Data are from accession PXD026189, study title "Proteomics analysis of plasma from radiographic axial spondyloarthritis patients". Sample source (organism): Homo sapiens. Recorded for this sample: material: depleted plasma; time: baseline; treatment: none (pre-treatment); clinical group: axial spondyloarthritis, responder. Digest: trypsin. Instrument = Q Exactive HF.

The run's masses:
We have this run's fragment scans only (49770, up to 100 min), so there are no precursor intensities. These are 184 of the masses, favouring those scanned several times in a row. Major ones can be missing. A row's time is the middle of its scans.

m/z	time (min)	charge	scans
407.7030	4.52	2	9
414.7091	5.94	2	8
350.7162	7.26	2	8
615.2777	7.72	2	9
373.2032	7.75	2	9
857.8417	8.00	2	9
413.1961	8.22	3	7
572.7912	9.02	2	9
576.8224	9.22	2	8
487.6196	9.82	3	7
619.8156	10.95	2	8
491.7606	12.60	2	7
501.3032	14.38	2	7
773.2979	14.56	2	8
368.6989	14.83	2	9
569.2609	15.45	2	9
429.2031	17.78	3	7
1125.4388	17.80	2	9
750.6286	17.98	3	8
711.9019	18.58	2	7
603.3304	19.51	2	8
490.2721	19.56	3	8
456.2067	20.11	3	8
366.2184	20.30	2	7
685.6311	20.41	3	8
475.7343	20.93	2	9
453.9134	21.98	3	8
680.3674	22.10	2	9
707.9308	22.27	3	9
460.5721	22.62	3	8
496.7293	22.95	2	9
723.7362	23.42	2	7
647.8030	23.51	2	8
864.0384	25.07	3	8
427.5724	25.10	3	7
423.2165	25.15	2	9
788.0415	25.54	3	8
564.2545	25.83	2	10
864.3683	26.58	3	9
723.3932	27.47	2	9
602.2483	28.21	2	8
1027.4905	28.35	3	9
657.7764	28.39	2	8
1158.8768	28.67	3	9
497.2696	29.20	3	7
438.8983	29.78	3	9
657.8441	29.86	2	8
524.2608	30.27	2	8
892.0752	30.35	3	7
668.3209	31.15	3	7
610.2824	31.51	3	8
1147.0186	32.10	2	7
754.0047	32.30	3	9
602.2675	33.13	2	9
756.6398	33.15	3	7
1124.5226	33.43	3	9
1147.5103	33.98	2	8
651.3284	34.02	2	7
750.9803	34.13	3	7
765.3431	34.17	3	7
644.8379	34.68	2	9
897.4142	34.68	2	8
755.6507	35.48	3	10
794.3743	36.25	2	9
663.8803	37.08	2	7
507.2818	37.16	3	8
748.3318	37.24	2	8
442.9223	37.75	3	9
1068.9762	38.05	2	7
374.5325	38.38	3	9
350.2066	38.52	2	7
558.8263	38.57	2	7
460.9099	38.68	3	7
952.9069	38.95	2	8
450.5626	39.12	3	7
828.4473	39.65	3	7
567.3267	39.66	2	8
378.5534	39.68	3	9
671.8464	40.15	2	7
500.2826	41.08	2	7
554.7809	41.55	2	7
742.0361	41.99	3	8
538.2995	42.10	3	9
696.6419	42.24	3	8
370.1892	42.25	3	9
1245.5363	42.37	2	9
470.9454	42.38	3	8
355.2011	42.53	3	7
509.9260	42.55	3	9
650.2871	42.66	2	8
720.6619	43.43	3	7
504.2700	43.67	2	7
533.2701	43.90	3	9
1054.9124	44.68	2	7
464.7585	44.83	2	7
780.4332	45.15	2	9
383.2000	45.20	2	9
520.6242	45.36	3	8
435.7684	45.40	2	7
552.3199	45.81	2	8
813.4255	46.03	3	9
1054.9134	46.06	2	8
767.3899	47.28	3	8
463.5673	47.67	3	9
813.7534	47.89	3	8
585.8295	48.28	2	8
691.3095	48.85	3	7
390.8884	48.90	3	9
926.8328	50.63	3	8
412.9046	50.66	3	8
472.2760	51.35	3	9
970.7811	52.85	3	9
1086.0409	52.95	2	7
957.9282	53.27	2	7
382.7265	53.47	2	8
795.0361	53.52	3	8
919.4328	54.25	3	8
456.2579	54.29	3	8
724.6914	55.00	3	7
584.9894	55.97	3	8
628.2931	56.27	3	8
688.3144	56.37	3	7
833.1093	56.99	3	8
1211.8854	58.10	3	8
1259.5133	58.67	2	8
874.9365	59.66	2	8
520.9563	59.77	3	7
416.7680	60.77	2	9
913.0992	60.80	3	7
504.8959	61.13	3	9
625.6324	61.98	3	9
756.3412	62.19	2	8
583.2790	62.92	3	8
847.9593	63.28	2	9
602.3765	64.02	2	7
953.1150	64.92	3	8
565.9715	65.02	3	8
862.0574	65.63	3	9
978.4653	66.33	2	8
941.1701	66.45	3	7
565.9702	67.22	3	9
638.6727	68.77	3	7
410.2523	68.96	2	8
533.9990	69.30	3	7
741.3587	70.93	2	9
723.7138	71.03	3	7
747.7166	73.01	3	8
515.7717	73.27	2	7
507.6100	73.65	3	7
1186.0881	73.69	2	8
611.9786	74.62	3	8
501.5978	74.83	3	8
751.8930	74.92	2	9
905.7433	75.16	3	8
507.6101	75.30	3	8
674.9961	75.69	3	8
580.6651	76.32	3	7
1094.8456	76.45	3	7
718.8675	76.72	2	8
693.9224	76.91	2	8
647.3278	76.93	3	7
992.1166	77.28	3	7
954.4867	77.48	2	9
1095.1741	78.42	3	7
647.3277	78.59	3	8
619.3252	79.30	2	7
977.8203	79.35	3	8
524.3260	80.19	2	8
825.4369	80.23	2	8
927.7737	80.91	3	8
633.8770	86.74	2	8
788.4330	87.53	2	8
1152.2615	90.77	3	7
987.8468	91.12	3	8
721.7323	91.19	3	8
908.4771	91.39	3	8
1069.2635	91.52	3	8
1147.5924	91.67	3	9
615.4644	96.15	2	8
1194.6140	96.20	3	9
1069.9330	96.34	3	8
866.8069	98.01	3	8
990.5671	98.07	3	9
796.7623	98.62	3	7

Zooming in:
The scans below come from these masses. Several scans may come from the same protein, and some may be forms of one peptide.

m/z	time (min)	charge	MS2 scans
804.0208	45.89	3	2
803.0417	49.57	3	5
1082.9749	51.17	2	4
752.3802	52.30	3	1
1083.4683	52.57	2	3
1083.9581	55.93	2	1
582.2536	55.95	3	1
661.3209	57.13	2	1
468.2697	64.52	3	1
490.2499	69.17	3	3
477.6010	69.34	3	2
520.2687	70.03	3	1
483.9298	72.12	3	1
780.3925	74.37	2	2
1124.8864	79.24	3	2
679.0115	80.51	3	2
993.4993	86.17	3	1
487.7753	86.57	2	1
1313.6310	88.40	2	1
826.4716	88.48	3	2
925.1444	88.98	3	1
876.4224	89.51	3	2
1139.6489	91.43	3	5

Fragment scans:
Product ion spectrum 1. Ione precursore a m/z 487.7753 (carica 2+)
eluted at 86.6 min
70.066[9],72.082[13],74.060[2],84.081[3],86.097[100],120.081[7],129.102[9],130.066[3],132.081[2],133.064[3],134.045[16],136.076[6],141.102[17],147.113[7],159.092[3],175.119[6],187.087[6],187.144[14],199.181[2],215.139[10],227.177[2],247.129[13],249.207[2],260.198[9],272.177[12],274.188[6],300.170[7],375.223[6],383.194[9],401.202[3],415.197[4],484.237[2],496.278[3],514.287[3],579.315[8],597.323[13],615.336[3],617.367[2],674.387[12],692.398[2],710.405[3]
Suggested sequence: TLADLTLLD (high, 99%)
Interpreted peaks:
  86.097 L/I immonium
  134.045 y1
  187.144 a2
  597.323 b6-H2O
  247.129 y2
  215.139 b2
  383.194 b4-H2O
  496.278 b5-H2O
  401.202 b4
  710.405 b7-H2O
  615.336 b6
  514.287 b5
  199.181 internal LL-CO
  227.177 internal LL
  74.060 a1

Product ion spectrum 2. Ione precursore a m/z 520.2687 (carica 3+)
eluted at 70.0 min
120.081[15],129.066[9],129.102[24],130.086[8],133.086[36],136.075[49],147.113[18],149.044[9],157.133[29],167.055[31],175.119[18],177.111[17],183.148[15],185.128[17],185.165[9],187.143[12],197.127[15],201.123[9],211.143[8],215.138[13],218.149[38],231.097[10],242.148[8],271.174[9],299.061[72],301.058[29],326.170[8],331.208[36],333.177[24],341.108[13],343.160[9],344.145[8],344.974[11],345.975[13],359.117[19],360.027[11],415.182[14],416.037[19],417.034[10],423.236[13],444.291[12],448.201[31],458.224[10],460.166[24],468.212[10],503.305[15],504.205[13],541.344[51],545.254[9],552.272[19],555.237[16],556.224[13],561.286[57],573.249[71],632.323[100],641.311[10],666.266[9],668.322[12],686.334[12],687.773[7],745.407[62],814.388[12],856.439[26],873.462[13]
Suggested sequence: ITENDIQIALDDAK (high, 99%)
Interpreted peaks:
  632.323 y6
  573.249 b5
  745.407 y7
  561.286 y5
  218.149 y2
  448.201 y4
  157.133 internal IA-CO
  856.439 y8-NH3
  460.166 internal TEND
  129.102 y1-H2O
  333.177 y3
  359.117 internal END
  147.113 y1
  185.128 internal IA
  555.237 b5-H2O
  197.127 b2-H2O
  415.182 internal ALDD
  873.462 y8
  215.138 b2
  341.108 internal END-H2O
  556.224 b5-NH3
  814.388 b7
  686.334 b6
  187.143 a2
  668.322 b6-H2O
  231.097 internal TE
  458.224 b4
  545.254 a5
  343.160 internal NDI
  201.123 y2-NH3
  344.145 internal LDD
  242.148 internal IQ
  326.170 b3-H2O
  130.086 y1-NH3

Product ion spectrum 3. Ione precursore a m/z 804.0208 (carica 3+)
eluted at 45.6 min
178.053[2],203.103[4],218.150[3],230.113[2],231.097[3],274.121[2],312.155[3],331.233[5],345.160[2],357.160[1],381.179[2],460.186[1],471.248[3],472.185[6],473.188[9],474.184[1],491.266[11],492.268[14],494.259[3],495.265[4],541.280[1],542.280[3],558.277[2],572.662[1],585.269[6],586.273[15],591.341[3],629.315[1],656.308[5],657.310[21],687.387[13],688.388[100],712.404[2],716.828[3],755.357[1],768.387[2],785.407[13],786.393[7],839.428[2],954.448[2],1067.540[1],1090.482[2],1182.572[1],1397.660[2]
Suggested sequence: TQFNNNEYSQ(deam)DLDAYNTKDK at M+1 (low, 50%) / TQ(deam)FNNNEYSQDLDAYNTKDK at M+1 (very low, 30%)
Interpreted peaks under the best match:
  656.308 y11++
  1090.482 y18++
  954.448 y8
  768.387 y6
  839.428 y7
  230.113 b2
  1182.572 y10
  1067.540 y9

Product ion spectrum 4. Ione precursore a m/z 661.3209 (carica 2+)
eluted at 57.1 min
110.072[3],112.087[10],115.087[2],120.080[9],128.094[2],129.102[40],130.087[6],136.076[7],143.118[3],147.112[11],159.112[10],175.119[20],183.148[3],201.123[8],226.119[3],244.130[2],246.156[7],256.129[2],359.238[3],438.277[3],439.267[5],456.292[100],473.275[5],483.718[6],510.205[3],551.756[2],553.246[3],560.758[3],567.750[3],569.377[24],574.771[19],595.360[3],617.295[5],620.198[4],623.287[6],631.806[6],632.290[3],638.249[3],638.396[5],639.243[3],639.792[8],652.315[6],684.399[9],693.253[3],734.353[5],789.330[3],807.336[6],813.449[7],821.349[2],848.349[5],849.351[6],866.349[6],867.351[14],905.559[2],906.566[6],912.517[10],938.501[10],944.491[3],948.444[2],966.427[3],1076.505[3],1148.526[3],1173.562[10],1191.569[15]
Suggested sequence: DLKVEDIPLAR plus an iron(III) ion in place of three protons (+52.911 Da), site not determined (fairly high, 90%)
Interpreted peaks:
  456.292 y4
  569.377 y5
  175.119 y1
  912.517 y8
  112.087 R-NH3 immonium
  684.399 y6
  246.156 y2
  813.449 y7
  652.315 parent-H2O++
  866.349 b7
  848.349 b7-H2O
  439.267 y4-NH3
  1076.505 b9
  359.238 y3

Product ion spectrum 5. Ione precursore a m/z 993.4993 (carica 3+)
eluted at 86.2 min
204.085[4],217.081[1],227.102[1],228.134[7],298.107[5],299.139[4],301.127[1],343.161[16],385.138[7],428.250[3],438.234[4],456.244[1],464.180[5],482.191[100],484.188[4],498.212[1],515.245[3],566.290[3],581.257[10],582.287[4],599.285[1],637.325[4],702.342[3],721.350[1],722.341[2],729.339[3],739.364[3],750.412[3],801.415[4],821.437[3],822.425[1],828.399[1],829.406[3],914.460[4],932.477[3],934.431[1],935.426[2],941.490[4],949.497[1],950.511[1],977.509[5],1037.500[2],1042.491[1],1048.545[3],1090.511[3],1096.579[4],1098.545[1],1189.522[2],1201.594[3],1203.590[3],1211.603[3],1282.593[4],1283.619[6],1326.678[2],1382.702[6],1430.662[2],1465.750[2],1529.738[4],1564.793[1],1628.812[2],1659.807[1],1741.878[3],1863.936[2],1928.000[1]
Suggested sequence: LNDLNSVLVM(ox)PTFHVPFTDLQVPSC(triox)K (very low, 35%)
Interpreted peaks:
  482.191 y4
  343.161 b3
  581.257 y5
  228.134 b2
  385.138 y3
  298.107 y2
  464.180 y4-H2O
  438.234 b4-H2O
  1282.593 y11
  702.342 internal PFTDLQ
  739.364 b7-NH3
  428.250 a4
  456.244 b4
  217.081 internal TD
  1098.545 b10-NH3

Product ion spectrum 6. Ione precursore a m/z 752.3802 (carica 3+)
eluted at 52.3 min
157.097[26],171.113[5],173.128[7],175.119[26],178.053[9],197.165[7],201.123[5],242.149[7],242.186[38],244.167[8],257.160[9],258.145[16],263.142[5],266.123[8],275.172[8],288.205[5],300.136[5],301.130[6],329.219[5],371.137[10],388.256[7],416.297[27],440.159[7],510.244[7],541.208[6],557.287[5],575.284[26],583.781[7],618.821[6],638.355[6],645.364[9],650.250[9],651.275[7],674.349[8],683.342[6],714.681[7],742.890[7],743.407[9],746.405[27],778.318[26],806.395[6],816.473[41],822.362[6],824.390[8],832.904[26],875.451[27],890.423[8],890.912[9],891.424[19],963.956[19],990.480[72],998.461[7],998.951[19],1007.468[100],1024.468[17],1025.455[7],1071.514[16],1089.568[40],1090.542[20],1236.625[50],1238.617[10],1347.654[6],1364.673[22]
Suggested sequence: LKSFDYHQFVDETNDKIR (fairly high, 90%)
Interpreted peaks:
  1007.468 y16++
  990.480 y8
  1236.625 y10
  1089.568 y9
  242.186 b2
  746.405 y6
  875.451 y7
  416.297 y3
  832.904 y13++
  175.119 y1
  1364.673 y11
  998.951 y16-NH3++
  963.956 y15++
  891.424 b7
  1071.514 y17++
  257.160 y4-H2O++
  645.364 y5
  890.423 y14++
  266.123 internal HQ
  824.390 y13-NH3++
  714.681 y17+++
  998.461 y16-H2O++
  583.781 b9++
  510.244 b8++
  1347.654 y11-NH3
  618.821 y10++
  301.130 internal YH
  288.205 y2
  329.219 b3

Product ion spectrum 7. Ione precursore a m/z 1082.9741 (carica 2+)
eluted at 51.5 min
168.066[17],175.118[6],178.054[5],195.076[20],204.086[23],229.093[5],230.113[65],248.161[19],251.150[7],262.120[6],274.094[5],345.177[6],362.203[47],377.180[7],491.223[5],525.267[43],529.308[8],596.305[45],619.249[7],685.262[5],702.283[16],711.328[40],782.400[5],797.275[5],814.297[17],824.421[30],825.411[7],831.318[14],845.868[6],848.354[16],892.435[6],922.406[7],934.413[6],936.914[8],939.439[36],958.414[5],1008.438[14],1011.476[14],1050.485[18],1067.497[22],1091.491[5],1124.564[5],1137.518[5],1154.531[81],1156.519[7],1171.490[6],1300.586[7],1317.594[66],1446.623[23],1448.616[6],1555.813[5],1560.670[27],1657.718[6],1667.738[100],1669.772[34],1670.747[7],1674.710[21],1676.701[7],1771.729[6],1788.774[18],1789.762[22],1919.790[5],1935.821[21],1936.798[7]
Suggested sequence: TQFNNNEYSQDLDAYNTK (high, 99%)
Interpreted peaks:
  1154.531 y10
  1317.594 y11
  230.113 b2
  362.203 y3
  596.305 y5
  525.267 y4
  711.328 y6
  939.439 y8
  824.421 y7
  1560.670 y13
  1446.623 y12
  1067.497 y9
  1674.710 y14
  1935.821 y16
  248.161 y2
  1050.485 y9-NH3
  1788.774 y15
  702.283 b6-NH3
  848.354 b7
  831.318 b7-NH3
  377.180 b3
  1300.586 y11-NH3
  922.406 y8-NH3
  1657.718 y14-NH3
  1771.729 y15-NH3
  345.177 y3-NH3
  262.120 internal FN
  1137.518 y10-NH3
  491.223 b4
  229.093 internal NN

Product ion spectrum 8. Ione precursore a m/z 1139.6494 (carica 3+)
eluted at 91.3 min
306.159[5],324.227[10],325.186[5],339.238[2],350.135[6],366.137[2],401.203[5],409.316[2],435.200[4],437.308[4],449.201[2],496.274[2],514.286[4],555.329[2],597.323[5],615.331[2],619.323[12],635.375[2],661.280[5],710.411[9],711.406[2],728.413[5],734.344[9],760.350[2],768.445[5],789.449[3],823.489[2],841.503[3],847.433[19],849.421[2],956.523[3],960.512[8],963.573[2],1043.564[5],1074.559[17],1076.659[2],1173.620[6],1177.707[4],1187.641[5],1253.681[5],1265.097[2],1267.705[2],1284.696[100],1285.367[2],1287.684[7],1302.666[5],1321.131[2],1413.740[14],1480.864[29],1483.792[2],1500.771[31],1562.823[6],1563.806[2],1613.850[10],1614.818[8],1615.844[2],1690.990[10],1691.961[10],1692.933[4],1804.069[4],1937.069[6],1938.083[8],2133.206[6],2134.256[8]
Relative to scan 1, this peptide measures about 2442.39 Da heavier. Shared peaks include scan 1's b4, b5 and b6.
Suggested sequence: TLADLTLLDSPIKVPLLLSEPINIIDALEMR (high, 99%)
Interpreted peaks:
  1284.696 y11
  1500.771 y13
  1480.864 b14
  847.433 y7
  1074.559 y9
  1413.740 y12
  619.323 y5
  1613.850 y14
  324.227 internal PLL
  1690.990 b16
  734.344 y6
  710.411 b7-H2O
  1938.083 y17 isotope
  960.512 y8
  1937.069 y17
  2133.206 b20
  728.413 b7
  306.159 y2
  1187.641 y10
  597.323 b6-H2O
  325.186 internal PIN
  1043.564 b10
  401.203 b4
  1253.681 b12
  435.200 y3
  514.286 b5
  437.308 internal PLLL
  1804.069 b17
  956.523 b9
  789.449 b15++
  841.503 b8
  615.331 b6
  339.238 internal PIK
  823.489 b8-H2O
  496.274 b5-H2O

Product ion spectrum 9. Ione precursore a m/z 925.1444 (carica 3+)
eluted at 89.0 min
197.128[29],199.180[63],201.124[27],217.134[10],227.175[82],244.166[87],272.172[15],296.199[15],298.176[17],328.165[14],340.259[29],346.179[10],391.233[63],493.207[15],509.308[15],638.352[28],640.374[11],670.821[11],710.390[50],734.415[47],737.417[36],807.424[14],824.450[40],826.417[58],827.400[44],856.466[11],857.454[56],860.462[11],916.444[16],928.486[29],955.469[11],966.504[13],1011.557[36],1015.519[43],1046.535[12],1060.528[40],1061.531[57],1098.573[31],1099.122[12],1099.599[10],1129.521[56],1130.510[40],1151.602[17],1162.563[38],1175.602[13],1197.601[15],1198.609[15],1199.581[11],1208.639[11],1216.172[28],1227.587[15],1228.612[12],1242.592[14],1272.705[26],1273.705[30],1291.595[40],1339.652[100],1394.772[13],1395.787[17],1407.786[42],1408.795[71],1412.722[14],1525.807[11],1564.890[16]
Suggested sequence: TVPVVNVEVSPFTIEM(ox)SAFGYVFPK (fairly high, 90%)
Interpreted peaks:
  244.166 y2
  391.233 y3
  857.454 y7
  710.390 y6
  1015.519 y9
  1291.595 y11
  1162.563 y10
  928.486 y8
  638.352 internal PVVNVE
  201.124 b2
  298.176 b3
  509.308 internal PVVNV
  296.199 internal VPV

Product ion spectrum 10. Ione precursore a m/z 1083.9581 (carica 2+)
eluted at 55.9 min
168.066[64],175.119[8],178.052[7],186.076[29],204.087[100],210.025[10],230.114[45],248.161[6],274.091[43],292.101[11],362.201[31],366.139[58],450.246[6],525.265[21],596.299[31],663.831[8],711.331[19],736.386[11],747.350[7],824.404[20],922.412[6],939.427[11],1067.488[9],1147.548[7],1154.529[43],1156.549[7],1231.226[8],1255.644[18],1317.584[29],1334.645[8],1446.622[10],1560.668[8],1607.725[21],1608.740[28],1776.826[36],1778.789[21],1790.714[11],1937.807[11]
Compared with scan 7, the neutral mass is about 1.97 Da heavier. Recurring here: scan 7's y6, y7, y8, y9, y10, y11, y12 and y13. Moved by the same mass: that scan's y15 to 1790.714, y16 to 1937.807.
Suggested sequence: TQFN(deam)N(deam)NEYSQDLDAYNTK (medium, 80%) / TQFN(deam)NN(deam)EYSQDLDAYNTK (very low, 10%) / TQFNN(deam)N(deam)EYSQDLDAYNTK (very low, 10%)
Interpreted peaks under the best match:
  230.114 b2
  1154.529 y10
  362.201 y3
  596.299 y5
  1317.584 y11
  525.265 y4
  824.404 y7
  711.331 y6
  1790.714 y15
  1937.807 y16
  939.427 y8
  1446.622 y12
  1067.488 y9
  1560.668 y13
  922.412 y8-NH3
  248.161 y2

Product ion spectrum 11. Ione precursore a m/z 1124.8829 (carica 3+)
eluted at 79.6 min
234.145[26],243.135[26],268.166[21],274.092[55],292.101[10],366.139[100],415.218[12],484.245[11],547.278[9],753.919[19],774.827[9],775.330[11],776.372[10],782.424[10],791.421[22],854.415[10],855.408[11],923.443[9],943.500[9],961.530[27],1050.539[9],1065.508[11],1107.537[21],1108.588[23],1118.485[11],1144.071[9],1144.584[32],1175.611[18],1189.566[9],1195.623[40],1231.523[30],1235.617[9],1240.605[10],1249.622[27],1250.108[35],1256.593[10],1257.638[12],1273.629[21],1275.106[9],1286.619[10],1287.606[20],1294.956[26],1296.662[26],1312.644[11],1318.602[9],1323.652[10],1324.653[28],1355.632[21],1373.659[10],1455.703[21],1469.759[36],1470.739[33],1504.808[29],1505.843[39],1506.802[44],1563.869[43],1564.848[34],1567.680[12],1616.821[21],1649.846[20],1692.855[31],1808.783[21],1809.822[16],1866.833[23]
Suggested sequence: FSDEGTHESQISFTIEGPLTSFGLSN(deam)KINSK at M+1 (fairly high, 90%)
Interpreted peaks:
  1506.802 y14
  1563.869 y15
  1195.623 y11
  1692.855 y16
  1231.523 b11
  961.530 y9
  234.145 y2
  1296.662 y12
  1108.588 y10
  791.421 y7
  1808.783 b16
  268.166 internal GPL
  753.919 y14++
  775.330 b14-NH3++
  782.424 y15++
  774.827 b14-H2O++
  943.500 y9-H2O

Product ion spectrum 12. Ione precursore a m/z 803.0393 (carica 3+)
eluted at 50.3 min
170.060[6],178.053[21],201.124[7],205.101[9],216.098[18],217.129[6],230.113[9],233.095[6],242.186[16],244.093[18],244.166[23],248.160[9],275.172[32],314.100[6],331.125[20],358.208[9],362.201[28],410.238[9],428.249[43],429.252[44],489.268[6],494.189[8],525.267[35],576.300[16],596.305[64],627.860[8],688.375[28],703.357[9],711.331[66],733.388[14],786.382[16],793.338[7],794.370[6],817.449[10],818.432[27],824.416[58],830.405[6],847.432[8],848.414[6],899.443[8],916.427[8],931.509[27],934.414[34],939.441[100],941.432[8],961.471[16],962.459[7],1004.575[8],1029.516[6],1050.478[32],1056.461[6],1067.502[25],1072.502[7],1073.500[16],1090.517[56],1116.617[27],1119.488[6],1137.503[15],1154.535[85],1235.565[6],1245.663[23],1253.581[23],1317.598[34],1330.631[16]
Compared with scan 7, this peptide measures about 242.16 Da heavier. The peaks in common include scan 7's y4, y5, y6, y7, y8, y9, y10 and y11. Shifted by that mass: that scan's b4 to 733.388 (b6 here), b7 to 1090.517 (b9 here).
Suggested sequence: LKTQ(deam)FNNNEYSQDLDAYNTK (low, 55%) / LKTQFN(deam)NNEYSQDLDAYNTK (low, 40%)
Interpreted peaks under the best match:
  939.441 y8
  1154.535 y10
  711.331 y6
  596.305 y5
  824.416 y7
  1090.517 b9
  525.267 y4
  1317.598 y11
  1050.478 y9-NH3
  362.201 y3
  1067.502 y9
  1253.581 b10
  331.125 internal SQD
  244.093 internal NE
  216.098 internal SQ
  242.186 b2
  1073.500 b9-NH3
  961.471 b8
  1137.503 y10-NH3
  733.388 b6
  248.160 y2
  847.432 b7
  494.189 internal NEYS
  1072.502 b9-H2O
  830.405 b7-NH3
  1235.565 b10-H2O

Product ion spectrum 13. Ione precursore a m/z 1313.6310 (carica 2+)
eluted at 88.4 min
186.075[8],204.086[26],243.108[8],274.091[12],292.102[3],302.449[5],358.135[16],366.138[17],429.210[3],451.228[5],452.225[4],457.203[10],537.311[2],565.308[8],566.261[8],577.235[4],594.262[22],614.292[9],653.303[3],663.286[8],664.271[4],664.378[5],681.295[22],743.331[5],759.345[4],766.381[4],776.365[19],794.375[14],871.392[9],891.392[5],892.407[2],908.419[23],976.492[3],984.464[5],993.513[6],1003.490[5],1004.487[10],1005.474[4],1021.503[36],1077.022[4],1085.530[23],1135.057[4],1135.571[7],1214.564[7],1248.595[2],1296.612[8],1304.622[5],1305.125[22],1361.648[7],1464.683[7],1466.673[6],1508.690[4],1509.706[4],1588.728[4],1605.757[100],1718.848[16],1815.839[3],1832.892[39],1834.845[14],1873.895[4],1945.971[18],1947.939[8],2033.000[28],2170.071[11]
Suggested sequence: NQDVHSINLPFFETLQEYFER (high, 99%)
Interpreted peaks:
  1605.757 y12
  1832.892 y14
  1021.503 b9
  2033.000 y16
  1085.530 y8
  908.419 b8
  594.262 b5
  1305.125 parent-NH3++
  681.295 b6
  776.365 b7-H2O
  1945.971 y15
  358.135 b3
  1718.848 y13
  794.375 b7
  2170.071 y17
  1004.487 b9-NH3
  457.203 b4
  871.392 y6
  614.292 y4
  243.108 b2
  663.286 b6-H2O
  1361.648 y10
  1214.564 y9
  993.513 a9
  743.331 y5
  984.464 y7
  451.228 y3
  1003.490 b9-H2O
  891.392 b8-NH3
  1304.622 parent-H2O++
  1077.022 y17-NH3++
  452.225 internal HSIN
  664.271 b6-NH3
  1509.706 y11 isotope
  1508.690 y11
  1588.728 y12-NH3
  1135.057 y18++
  577.235 b5-NH3
  766.381 a7
  429.210 a4
  1815.839 y14-NH3
  653.303 a6
  1248.595 b11-NH3

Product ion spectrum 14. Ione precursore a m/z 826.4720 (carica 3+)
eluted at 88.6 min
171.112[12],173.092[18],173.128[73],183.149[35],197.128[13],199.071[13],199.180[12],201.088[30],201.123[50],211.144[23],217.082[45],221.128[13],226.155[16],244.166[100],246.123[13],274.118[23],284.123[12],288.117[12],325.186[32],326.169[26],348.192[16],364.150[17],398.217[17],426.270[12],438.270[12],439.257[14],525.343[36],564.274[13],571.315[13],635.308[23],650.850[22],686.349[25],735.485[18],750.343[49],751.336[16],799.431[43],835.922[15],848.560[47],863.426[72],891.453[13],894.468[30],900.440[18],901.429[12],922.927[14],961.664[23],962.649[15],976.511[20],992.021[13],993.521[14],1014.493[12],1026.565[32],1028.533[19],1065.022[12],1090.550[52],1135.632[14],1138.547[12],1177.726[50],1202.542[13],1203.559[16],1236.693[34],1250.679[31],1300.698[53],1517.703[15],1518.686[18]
Suggested sequence: SPIKVPLLLSEPINIIDALEM(ox)R (high, 98%)
Interpreted peaks:
  863.426 y7
  1300.698 y11
  1090.550 y9
  1177.726 b11
  750.343 y6
  848.560 b8
  799.431 y7-CH4SO
  525.343 b5
  1236.693 y11-CH4SO
  325.186 internal PIN
  1026.565 y18++
  686.349 y6-CH4SO
  635.308 y5
  650.850 y11++
  976.511 y8
  735.485 b7
  564.274 y4
  571.315 y5-CH4SO
  438.270 internal PINI
  426.270 b4

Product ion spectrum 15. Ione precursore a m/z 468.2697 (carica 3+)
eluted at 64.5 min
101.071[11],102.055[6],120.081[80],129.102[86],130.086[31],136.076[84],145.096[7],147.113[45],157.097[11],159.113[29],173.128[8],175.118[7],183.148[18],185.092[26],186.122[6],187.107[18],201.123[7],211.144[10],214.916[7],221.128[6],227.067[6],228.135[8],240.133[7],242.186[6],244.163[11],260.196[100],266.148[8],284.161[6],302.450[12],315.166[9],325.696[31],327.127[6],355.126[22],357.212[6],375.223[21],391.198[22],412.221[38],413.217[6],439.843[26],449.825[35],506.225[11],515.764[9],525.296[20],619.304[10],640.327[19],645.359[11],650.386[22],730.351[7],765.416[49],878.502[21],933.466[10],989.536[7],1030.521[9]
Suggested sequence: IPSVQIN(deam)FKDLK (high, 99%)
Interpreted peaks:
  260.196 y2
  129.102 y1-H2O
  120.081 F immonium
  765.416 y6
  147.113 y1
  412.221 internal PSVQ
  325.696 y5++
  130.086 y1-NH3
  159.113 internal SV-CO
  185.092 internal PS
  650.386 y5
  391.198 internal N(deam)FK
  375.223 y3
  878.502 y7
  525.296 b5
  640.327 internal PSVQIN(deam)
  187.107 internal SV
  183.148 a2
  101.071 Q immonium
  157.097 internal PS-CO
  506.225 internal N(deam)FKD
  645.359 y11++
  211.144 b2
  315.166 internal SVQ
  228.135 internal VQ
  266.148 internal PSV-H2O
  989.536 y8-NH3
  242.186 y2-H2O
  284.161 internal PSV
  357.212 y3-H2O

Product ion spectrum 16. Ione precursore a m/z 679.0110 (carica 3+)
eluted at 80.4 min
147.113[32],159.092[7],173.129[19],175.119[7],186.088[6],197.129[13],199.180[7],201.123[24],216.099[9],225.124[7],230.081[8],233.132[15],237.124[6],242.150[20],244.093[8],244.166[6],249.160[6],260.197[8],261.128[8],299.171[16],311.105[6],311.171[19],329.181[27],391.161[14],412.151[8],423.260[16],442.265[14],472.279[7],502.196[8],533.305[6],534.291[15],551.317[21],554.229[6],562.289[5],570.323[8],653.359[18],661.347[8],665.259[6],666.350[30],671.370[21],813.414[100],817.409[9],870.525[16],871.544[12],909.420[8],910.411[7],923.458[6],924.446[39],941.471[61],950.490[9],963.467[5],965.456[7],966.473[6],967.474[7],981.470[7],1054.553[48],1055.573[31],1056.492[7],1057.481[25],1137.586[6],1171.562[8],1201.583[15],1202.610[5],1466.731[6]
Suggested sequence: LSQLQTYM(ox)IQFDQYIK (high, 99%)
Interpreted peaks:
  813.414 y6
  941.471 y7
  1054.553 y8
  924.446 y7-NH3
  147.113 y1
  666.350 y5
  329.181 b3
  201.123 b2
  551.317 y4
  671.370 b6
  242.150 internal QL
  173.129 a2
  311.171 b3-H2O
  653.359 b6-H2O
  423.260 y3
  233.132 internal M(ox)I-CO
  1201.583 y9
  534.291 y4-NH3
  391.161 internal QFD
  442.265 b4
  817.409 b7-NH3
  216.099 internal SQ
  261.128 internal M(ox)I
  260.197 y2
  412.151 internal TYM(ox)
  570.323 b5
  244.093 internal DQ
  981.470 b8
  311.105 internal YM(ox)
  923.458 y7-H2O
  1137.586 y9-CH4SO
  533.305 y4-H2O
  963.467 b8-H2O

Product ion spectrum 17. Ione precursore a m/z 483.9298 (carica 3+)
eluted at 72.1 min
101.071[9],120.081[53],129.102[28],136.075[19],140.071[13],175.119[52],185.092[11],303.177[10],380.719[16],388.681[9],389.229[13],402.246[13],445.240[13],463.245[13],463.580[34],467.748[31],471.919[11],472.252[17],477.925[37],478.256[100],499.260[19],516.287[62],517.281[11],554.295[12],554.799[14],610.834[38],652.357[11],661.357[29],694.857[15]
Suggested sequence: QTIIVVLENVQR plus a calcium ion in place of two protons (+37.947 Da), site not determined (fairly high, 90%)
Interpreted peaks:
  478.256 parent-NH3+++
  516.287 y4
  175.119 y1
  610.834 y10++
  477.925 parent-H2O+++
  661.357 y11++
  499.260 y4-NH3
  554.799 y9++ isotope
  402.246 y3
  554.295 y9++
  652.357 y11-H2O++
  303.177 y2
  101.071 a1

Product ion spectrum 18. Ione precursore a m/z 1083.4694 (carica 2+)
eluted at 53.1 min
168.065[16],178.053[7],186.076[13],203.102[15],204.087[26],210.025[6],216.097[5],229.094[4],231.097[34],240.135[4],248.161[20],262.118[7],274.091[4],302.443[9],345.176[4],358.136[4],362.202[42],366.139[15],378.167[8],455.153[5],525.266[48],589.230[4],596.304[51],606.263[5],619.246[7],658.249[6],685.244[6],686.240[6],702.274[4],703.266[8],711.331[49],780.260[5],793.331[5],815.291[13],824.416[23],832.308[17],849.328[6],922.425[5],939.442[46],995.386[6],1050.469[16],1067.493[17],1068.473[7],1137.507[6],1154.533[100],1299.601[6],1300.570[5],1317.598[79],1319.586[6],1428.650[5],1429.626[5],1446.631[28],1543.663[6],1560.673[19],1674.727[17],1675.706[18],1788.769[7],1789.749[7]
Compared with scan 7, this peptide measures about 0.99 Da heavier. Recurring here: scan 7's y8, y9, y10, y11, y12, y13, y14 and y15. Moved by the same mass: that scan's b2 to 231.097, b3 to 378.167, b7 to 849.328.
Suggested sequence: TQ(deam)FNNNEYSQDLDAYNTK (high, 98%)
Interpreted peaks:
  1154.533 y10
  1317.598 y11
  596.304 y5
  711.331 y6
  525.266 y4
  939.442 y8
  362.202 y3
  231.097 b2
  1446.631 y12
  824.416 y7
  248.161 y2
  1560.673 y13
  1674.727 y14
  832.308 b7-NH3
  1067.493 y9
  1050.469 y9-NH3
  203.102 a2
  703.266 b6-NH3
  378.167 b3
  1788.769 y15
  262.118 internal FN
  849.328 b7
  1137.507 y10-NH3
  1543.663 y13-NH3
  1429.626 y12-NH3
  1300.570 y11-NH3
  922.425 y8-NH3
  216.097 internal SQ
  229.094 internal NN
  345.176 y3-NH3
  589.230 b5-NH3
  358.136 internal NNE

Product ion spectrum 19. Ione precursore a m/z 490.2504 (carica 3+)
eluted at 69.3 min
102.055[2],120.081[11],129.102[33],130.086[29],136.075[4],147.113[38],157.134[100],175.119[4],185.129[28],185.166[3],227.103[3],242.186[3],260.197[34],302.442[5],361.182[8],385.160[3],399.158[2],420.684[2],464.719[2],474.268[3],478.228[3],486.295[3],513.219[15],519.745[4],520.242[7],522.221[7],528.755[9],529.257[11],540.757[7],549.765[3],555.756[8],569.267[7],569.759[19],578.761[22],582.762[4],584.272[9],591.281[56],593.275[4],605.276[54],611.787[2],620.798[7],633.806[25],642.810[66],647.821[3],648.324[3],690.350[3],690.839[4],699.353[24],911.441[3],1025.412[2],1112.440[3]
Suggested sequence: ALVEQGFTVPEIK + a calcium ion in place of two protons (+37.947 Da) (site open) (fairly high, 90%)
Interpreted peaks:
  157.134 a2
  642.810 y11++
  147.113 y1
  260.197 y2
  129.102 y1-H2O
  130.086 y1-NH3
  185.129 b2
  633.806 y11-H2O++
  699.353 y12++
  120.081 F immonium
  529.257 y9++ isotope
  528.755 y9++
  584.272 y10-H2O++
  520.242 y9-NH3++
  593.275 y10++
  690.839 y12-NH3++
  519.745 y9-H2O++
  690.350 y12-H2O++
  242.186 y2-H2O
  102.055 E immonium

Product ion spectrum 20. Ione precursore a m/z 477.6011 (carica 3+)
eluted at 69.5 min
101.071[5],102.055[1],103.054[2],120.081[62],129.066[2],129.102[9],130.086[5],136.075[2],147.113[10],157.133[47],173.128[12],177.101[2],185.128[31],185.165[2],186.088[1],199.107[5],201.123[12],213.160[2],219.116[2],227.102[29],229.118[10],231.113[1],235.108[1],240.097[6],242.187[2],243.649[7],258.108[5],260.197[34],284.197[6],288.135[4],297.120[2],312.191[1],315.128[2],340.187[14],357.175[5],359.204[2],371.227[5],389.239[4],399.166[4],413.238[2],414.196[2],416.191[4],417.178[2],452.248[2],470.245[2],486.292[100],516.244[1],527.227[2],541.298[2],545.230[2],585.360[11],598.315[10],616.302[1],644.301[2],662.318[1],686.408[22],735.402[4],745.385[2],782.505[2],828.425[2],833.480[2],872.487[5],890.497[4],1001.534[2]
Compared with scan 19, this peptide measures about 37.95 Da lighter. The peaks in common include that scan's b2, y1 and y2.
Suggested sequence: ALVEQGFTVPEIK (high, 99%)
Interpreted peaks:
  486.292 y4
  120.081 F immonium
  157.133 a2
  260.197 y2
  185.128 b2
  227.102 internal PE
  686.408 y6
  340.187 internal PEI
  201.123 internal TV
  173.128 internal TV-CO
  585.360 y5
  229.118 internal VE
  147.113 y1
  598.315 b6
  129.102 y1-H2O
  243.649 y4++
  240.097 internal EQ-H2O
  284.197 b3
  258.108 internal EQ
  199.107 internal PE-CO
  101.071 Q immonium
  357.175 internal VEQ
  130.086 y1-NH3
  371.227 y3-H2O
  872.487 y8-H2O
  890.497 y8
  389.239 y3
  413.238 b4
  315.128 internal EQG
  242.187 y2-H2O
  828.425 b8-H2O
  185.165 internal LV-CO
  297.120 internal EQG-H2O
  541.298 b5
  414.196 internal VEQG
  745.385 b7
  213.160 internal LV
  833.480 y7
  1001.534 y9-NH3
  186.088 internal QG
  102.055 E immonium

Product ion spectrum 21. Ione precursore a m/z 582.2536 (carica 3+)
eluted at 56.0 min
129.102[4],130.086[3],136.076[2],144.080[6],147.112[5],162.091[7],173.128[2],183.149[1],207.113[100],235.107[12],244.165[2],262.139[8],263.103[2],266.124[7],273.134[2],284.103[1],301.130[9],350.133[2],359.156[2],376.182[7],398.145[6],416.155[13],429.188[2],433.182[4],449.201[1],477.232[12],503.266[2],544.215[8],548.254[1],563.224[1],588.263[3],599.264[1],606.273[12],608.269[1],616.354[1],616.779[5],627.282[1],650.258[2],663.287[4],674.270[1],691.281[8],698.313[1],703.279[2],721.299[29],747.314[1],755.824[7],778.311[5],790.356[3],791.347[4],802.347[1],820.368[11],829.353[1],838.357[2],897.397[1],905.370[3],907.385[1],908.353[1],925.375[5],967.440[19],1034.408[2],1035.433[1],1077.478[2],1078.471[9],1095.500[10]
Suggested sequence: SFDYHQFVDETNDK (high, 99%)
Interpreted peaks:
  207.113 a2
  721.299 y6
  967.440 y8
  416.155 internal DYH
  606.273 y5
  235.107 b2
  477.232 y4
  820.368 y7
  1095.500 y9
  1078.471 y9-NH3
  301.130 internal YH
  544.215 internal DYHQ
  262.139 y2
  755.824 y12++
  376.182 y3
  266.124 internal HQ
  616.779 y10++
  147.112 y1
  925.375 b7
  778.311 b6
  129.102 y1-H2O
  130.086 y1-NH3
  588.263 y5-H2O
  359.156 y3-NH3
  136.076 Y immonium
  429.188 internal YHQ
  1077.478 y9-H2O
  350.133 b3
  650.258 b5
  263.103 internal FD
  273.134 internal YH-CO
  698.313 y11++
  802.347 y7-H2O
  747.314 y12-NH3++
  548.254 y9++
  608.269 y10-NH3++
  829.353 y13++
  563.224 internal FDYH
  908.353 b7-NH3

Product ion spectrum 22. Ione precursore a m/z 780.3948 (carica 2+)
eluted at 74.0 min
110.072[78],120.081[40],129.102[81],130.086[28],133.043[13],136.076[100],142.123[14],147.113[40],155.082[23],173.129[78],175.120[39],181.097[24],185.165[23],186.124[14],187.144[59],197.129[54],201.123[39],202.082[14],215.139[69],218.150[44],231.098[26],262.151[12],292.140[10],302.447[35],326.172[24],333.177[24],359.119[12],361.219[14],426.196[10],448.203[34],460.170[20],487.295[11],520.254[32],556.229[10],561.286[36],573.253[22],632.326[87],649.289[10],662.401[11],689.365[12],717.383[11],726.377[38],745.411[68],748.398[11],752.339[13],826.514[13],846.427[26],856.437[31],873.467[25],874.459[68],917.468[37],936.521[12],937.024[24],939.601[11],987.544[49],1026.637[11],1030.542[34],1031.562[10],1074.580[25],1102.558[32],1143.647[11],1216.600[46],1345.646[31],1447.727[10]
Against scan 2, the neutral mass is about 0.99 Da heavier. Recurring here: that scan's b5, y1, y2, y3, y4, y5, y6 and y7. Moved by the same mass: that scan's y8 to 874.459.
Suggested sequence: ITENDIQ(deam)IALDDAK (fairly high, 95%)
Interpreted peaks:
  632.326 y6
  129.102 y1-H2O
  215.139 b2
  874.459 y8
  745.411 y7
  187.144 a2
  197.129 b2-H2O
  987.544 y9
  1216.600 y11
  218.150 y2
  147.113 y1
  201.123 y2-NH3
  561.286 y5
  448.203 y4
  1102.558 y10
  1345.646 y12
  856.437 y8-H2O
  130.086 y1-NH3
  231.098 internal TE
  333.177 y3
  326.172 b3-H2O
  573.253 b5
  460.170 internal TEND
  359.119 internal END
  556.229 b5-NH3

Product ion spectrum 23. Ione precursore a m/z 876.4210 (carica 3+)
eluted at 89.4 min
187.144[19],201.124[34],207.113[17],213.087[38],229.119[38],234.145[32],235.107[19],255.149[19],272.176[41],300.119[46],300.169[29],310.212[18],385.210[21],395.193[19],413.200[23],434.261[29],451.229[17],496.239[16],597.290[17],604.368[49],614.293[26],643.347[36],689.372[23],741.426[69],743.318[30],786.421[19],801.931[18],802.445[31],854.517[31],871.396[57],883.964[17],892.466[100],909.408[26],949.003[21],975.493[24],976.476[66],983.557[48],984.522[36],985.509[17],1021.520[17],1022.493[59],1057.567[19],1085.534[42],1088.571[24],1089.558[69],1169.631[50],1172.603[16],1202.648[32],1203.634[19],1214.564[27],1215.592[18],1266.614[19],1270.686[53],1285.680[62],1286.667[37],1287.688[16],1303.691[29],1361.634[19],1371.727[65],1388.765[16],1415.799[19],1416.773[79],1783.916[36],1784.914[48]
Suggested sequence: N(deam)QDVHSINLPFFETLQEYFER (very low, 35%) / NQDVHSIN(deam)LPFFETLQEYFER (very low, 25%) / NQ(deam)DVHSINLPFFETLQEYFER (very low, 25%)
Interpreted peaks under the best match:
  1022.493 b9
  871.396 y6
  1085.534 y8
  1214.564 y9
  909.408 b8
  614.293 y4
  1361.634 y10
  1266.614 b11
  451.229 y3

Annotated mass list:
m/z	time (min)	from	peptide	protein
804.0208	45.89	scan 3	TQFNNNEYSQ(deam)DLDAYNTKDK at M+1 (uncertain)	APOB
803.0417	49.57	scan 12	LKTQ(deam)FNNNEYSQDLDAYNTK (site uncertain)	APOB
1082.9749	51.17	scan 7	TQFNNNEYSQDLDAYNTK	APOB
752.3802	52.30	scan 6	LKSFDYHQFVDETNDKIR	APOB
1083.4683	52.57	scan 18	TQ(deam)FNNNEYSQDLDAYNTK	APOB
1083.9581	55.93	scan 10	TQFN(deam)N(deam)NEYSQDLDAYNTK (site uncertain)	APOB
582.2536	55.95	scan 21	SFDYHQFVDETNDK	APOB
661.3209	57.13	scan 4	DLKVEDIPLAR + an iron(III) ion in place of three protons (+52.911 Da) (site open)	APOB
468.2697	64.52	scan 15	IPSVQIN(deam)FKDLK	APOB
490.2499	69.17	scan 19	ALVEQGFTVPEIK, carrying a calcium ion in place of two protons (+37.947 Da) at an undetermined site	APOB
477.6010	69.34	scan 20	ALVEQGFTVPEIK	APOB
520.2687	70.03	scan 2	ITENDIQIALDDAK	APOB
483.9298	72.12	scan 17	QTIIVVLENVQR plus a calcium ion in place of two protons (+37.947 Da), site not determined	APOB
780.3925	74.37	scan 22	ITENDIQ(deam)IALDDAK	APOB
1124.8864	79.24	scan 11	FSDEGTHESQISFTIEGPLTSFGLSN(deam)KINSK at M+1	APOB
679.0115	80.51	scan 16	LSQLQTYM(ox)IQFDQYIK	APOB
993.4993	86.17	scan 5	LNDLNSVLVM(ox)PTFHVPFTDLQVPSC(triox)K (only a guess)	APOB, if the peptide is right
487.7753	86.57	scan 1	TLADLTLLD	APOB
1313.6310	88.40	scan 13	NQDVHSINLPFFETLQEYFER	APOB
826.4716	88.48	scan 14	SPIKVPLLLSEPINIIDALEM(ox)R	APOB
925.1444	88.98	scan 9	TVPVVNVEVSPFTIEM(ox)SAFGYVFPK	APOB
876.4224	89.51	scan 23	N(deam)QDVHSINLPFFETLQEYFER (site uncertain)	APOB
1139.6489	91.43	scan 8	TLADLTLLDSPIKVPLLLSEPINIIDALEMR	APOB

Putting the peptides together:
- Scans 1, 2, 3, 4, 6, 7, 8, 9, 10, 11, 12, 13, 14, 15, 16, 17, 18, 19, 20, 21, 22 and 23: 17 peptides of Apolipoprotein B-100 (APOB, P04114). These scans cover residues 1983-2004, 2013-2043, 2063-2083, 2086-2097, 2151-2164, 2171-2186, 2427-2444, 2579-2591, 2626-2637, 2695-2705, 2936-2966 and 3252-3276 of its 4563 residues. Scan 5 may belong here too.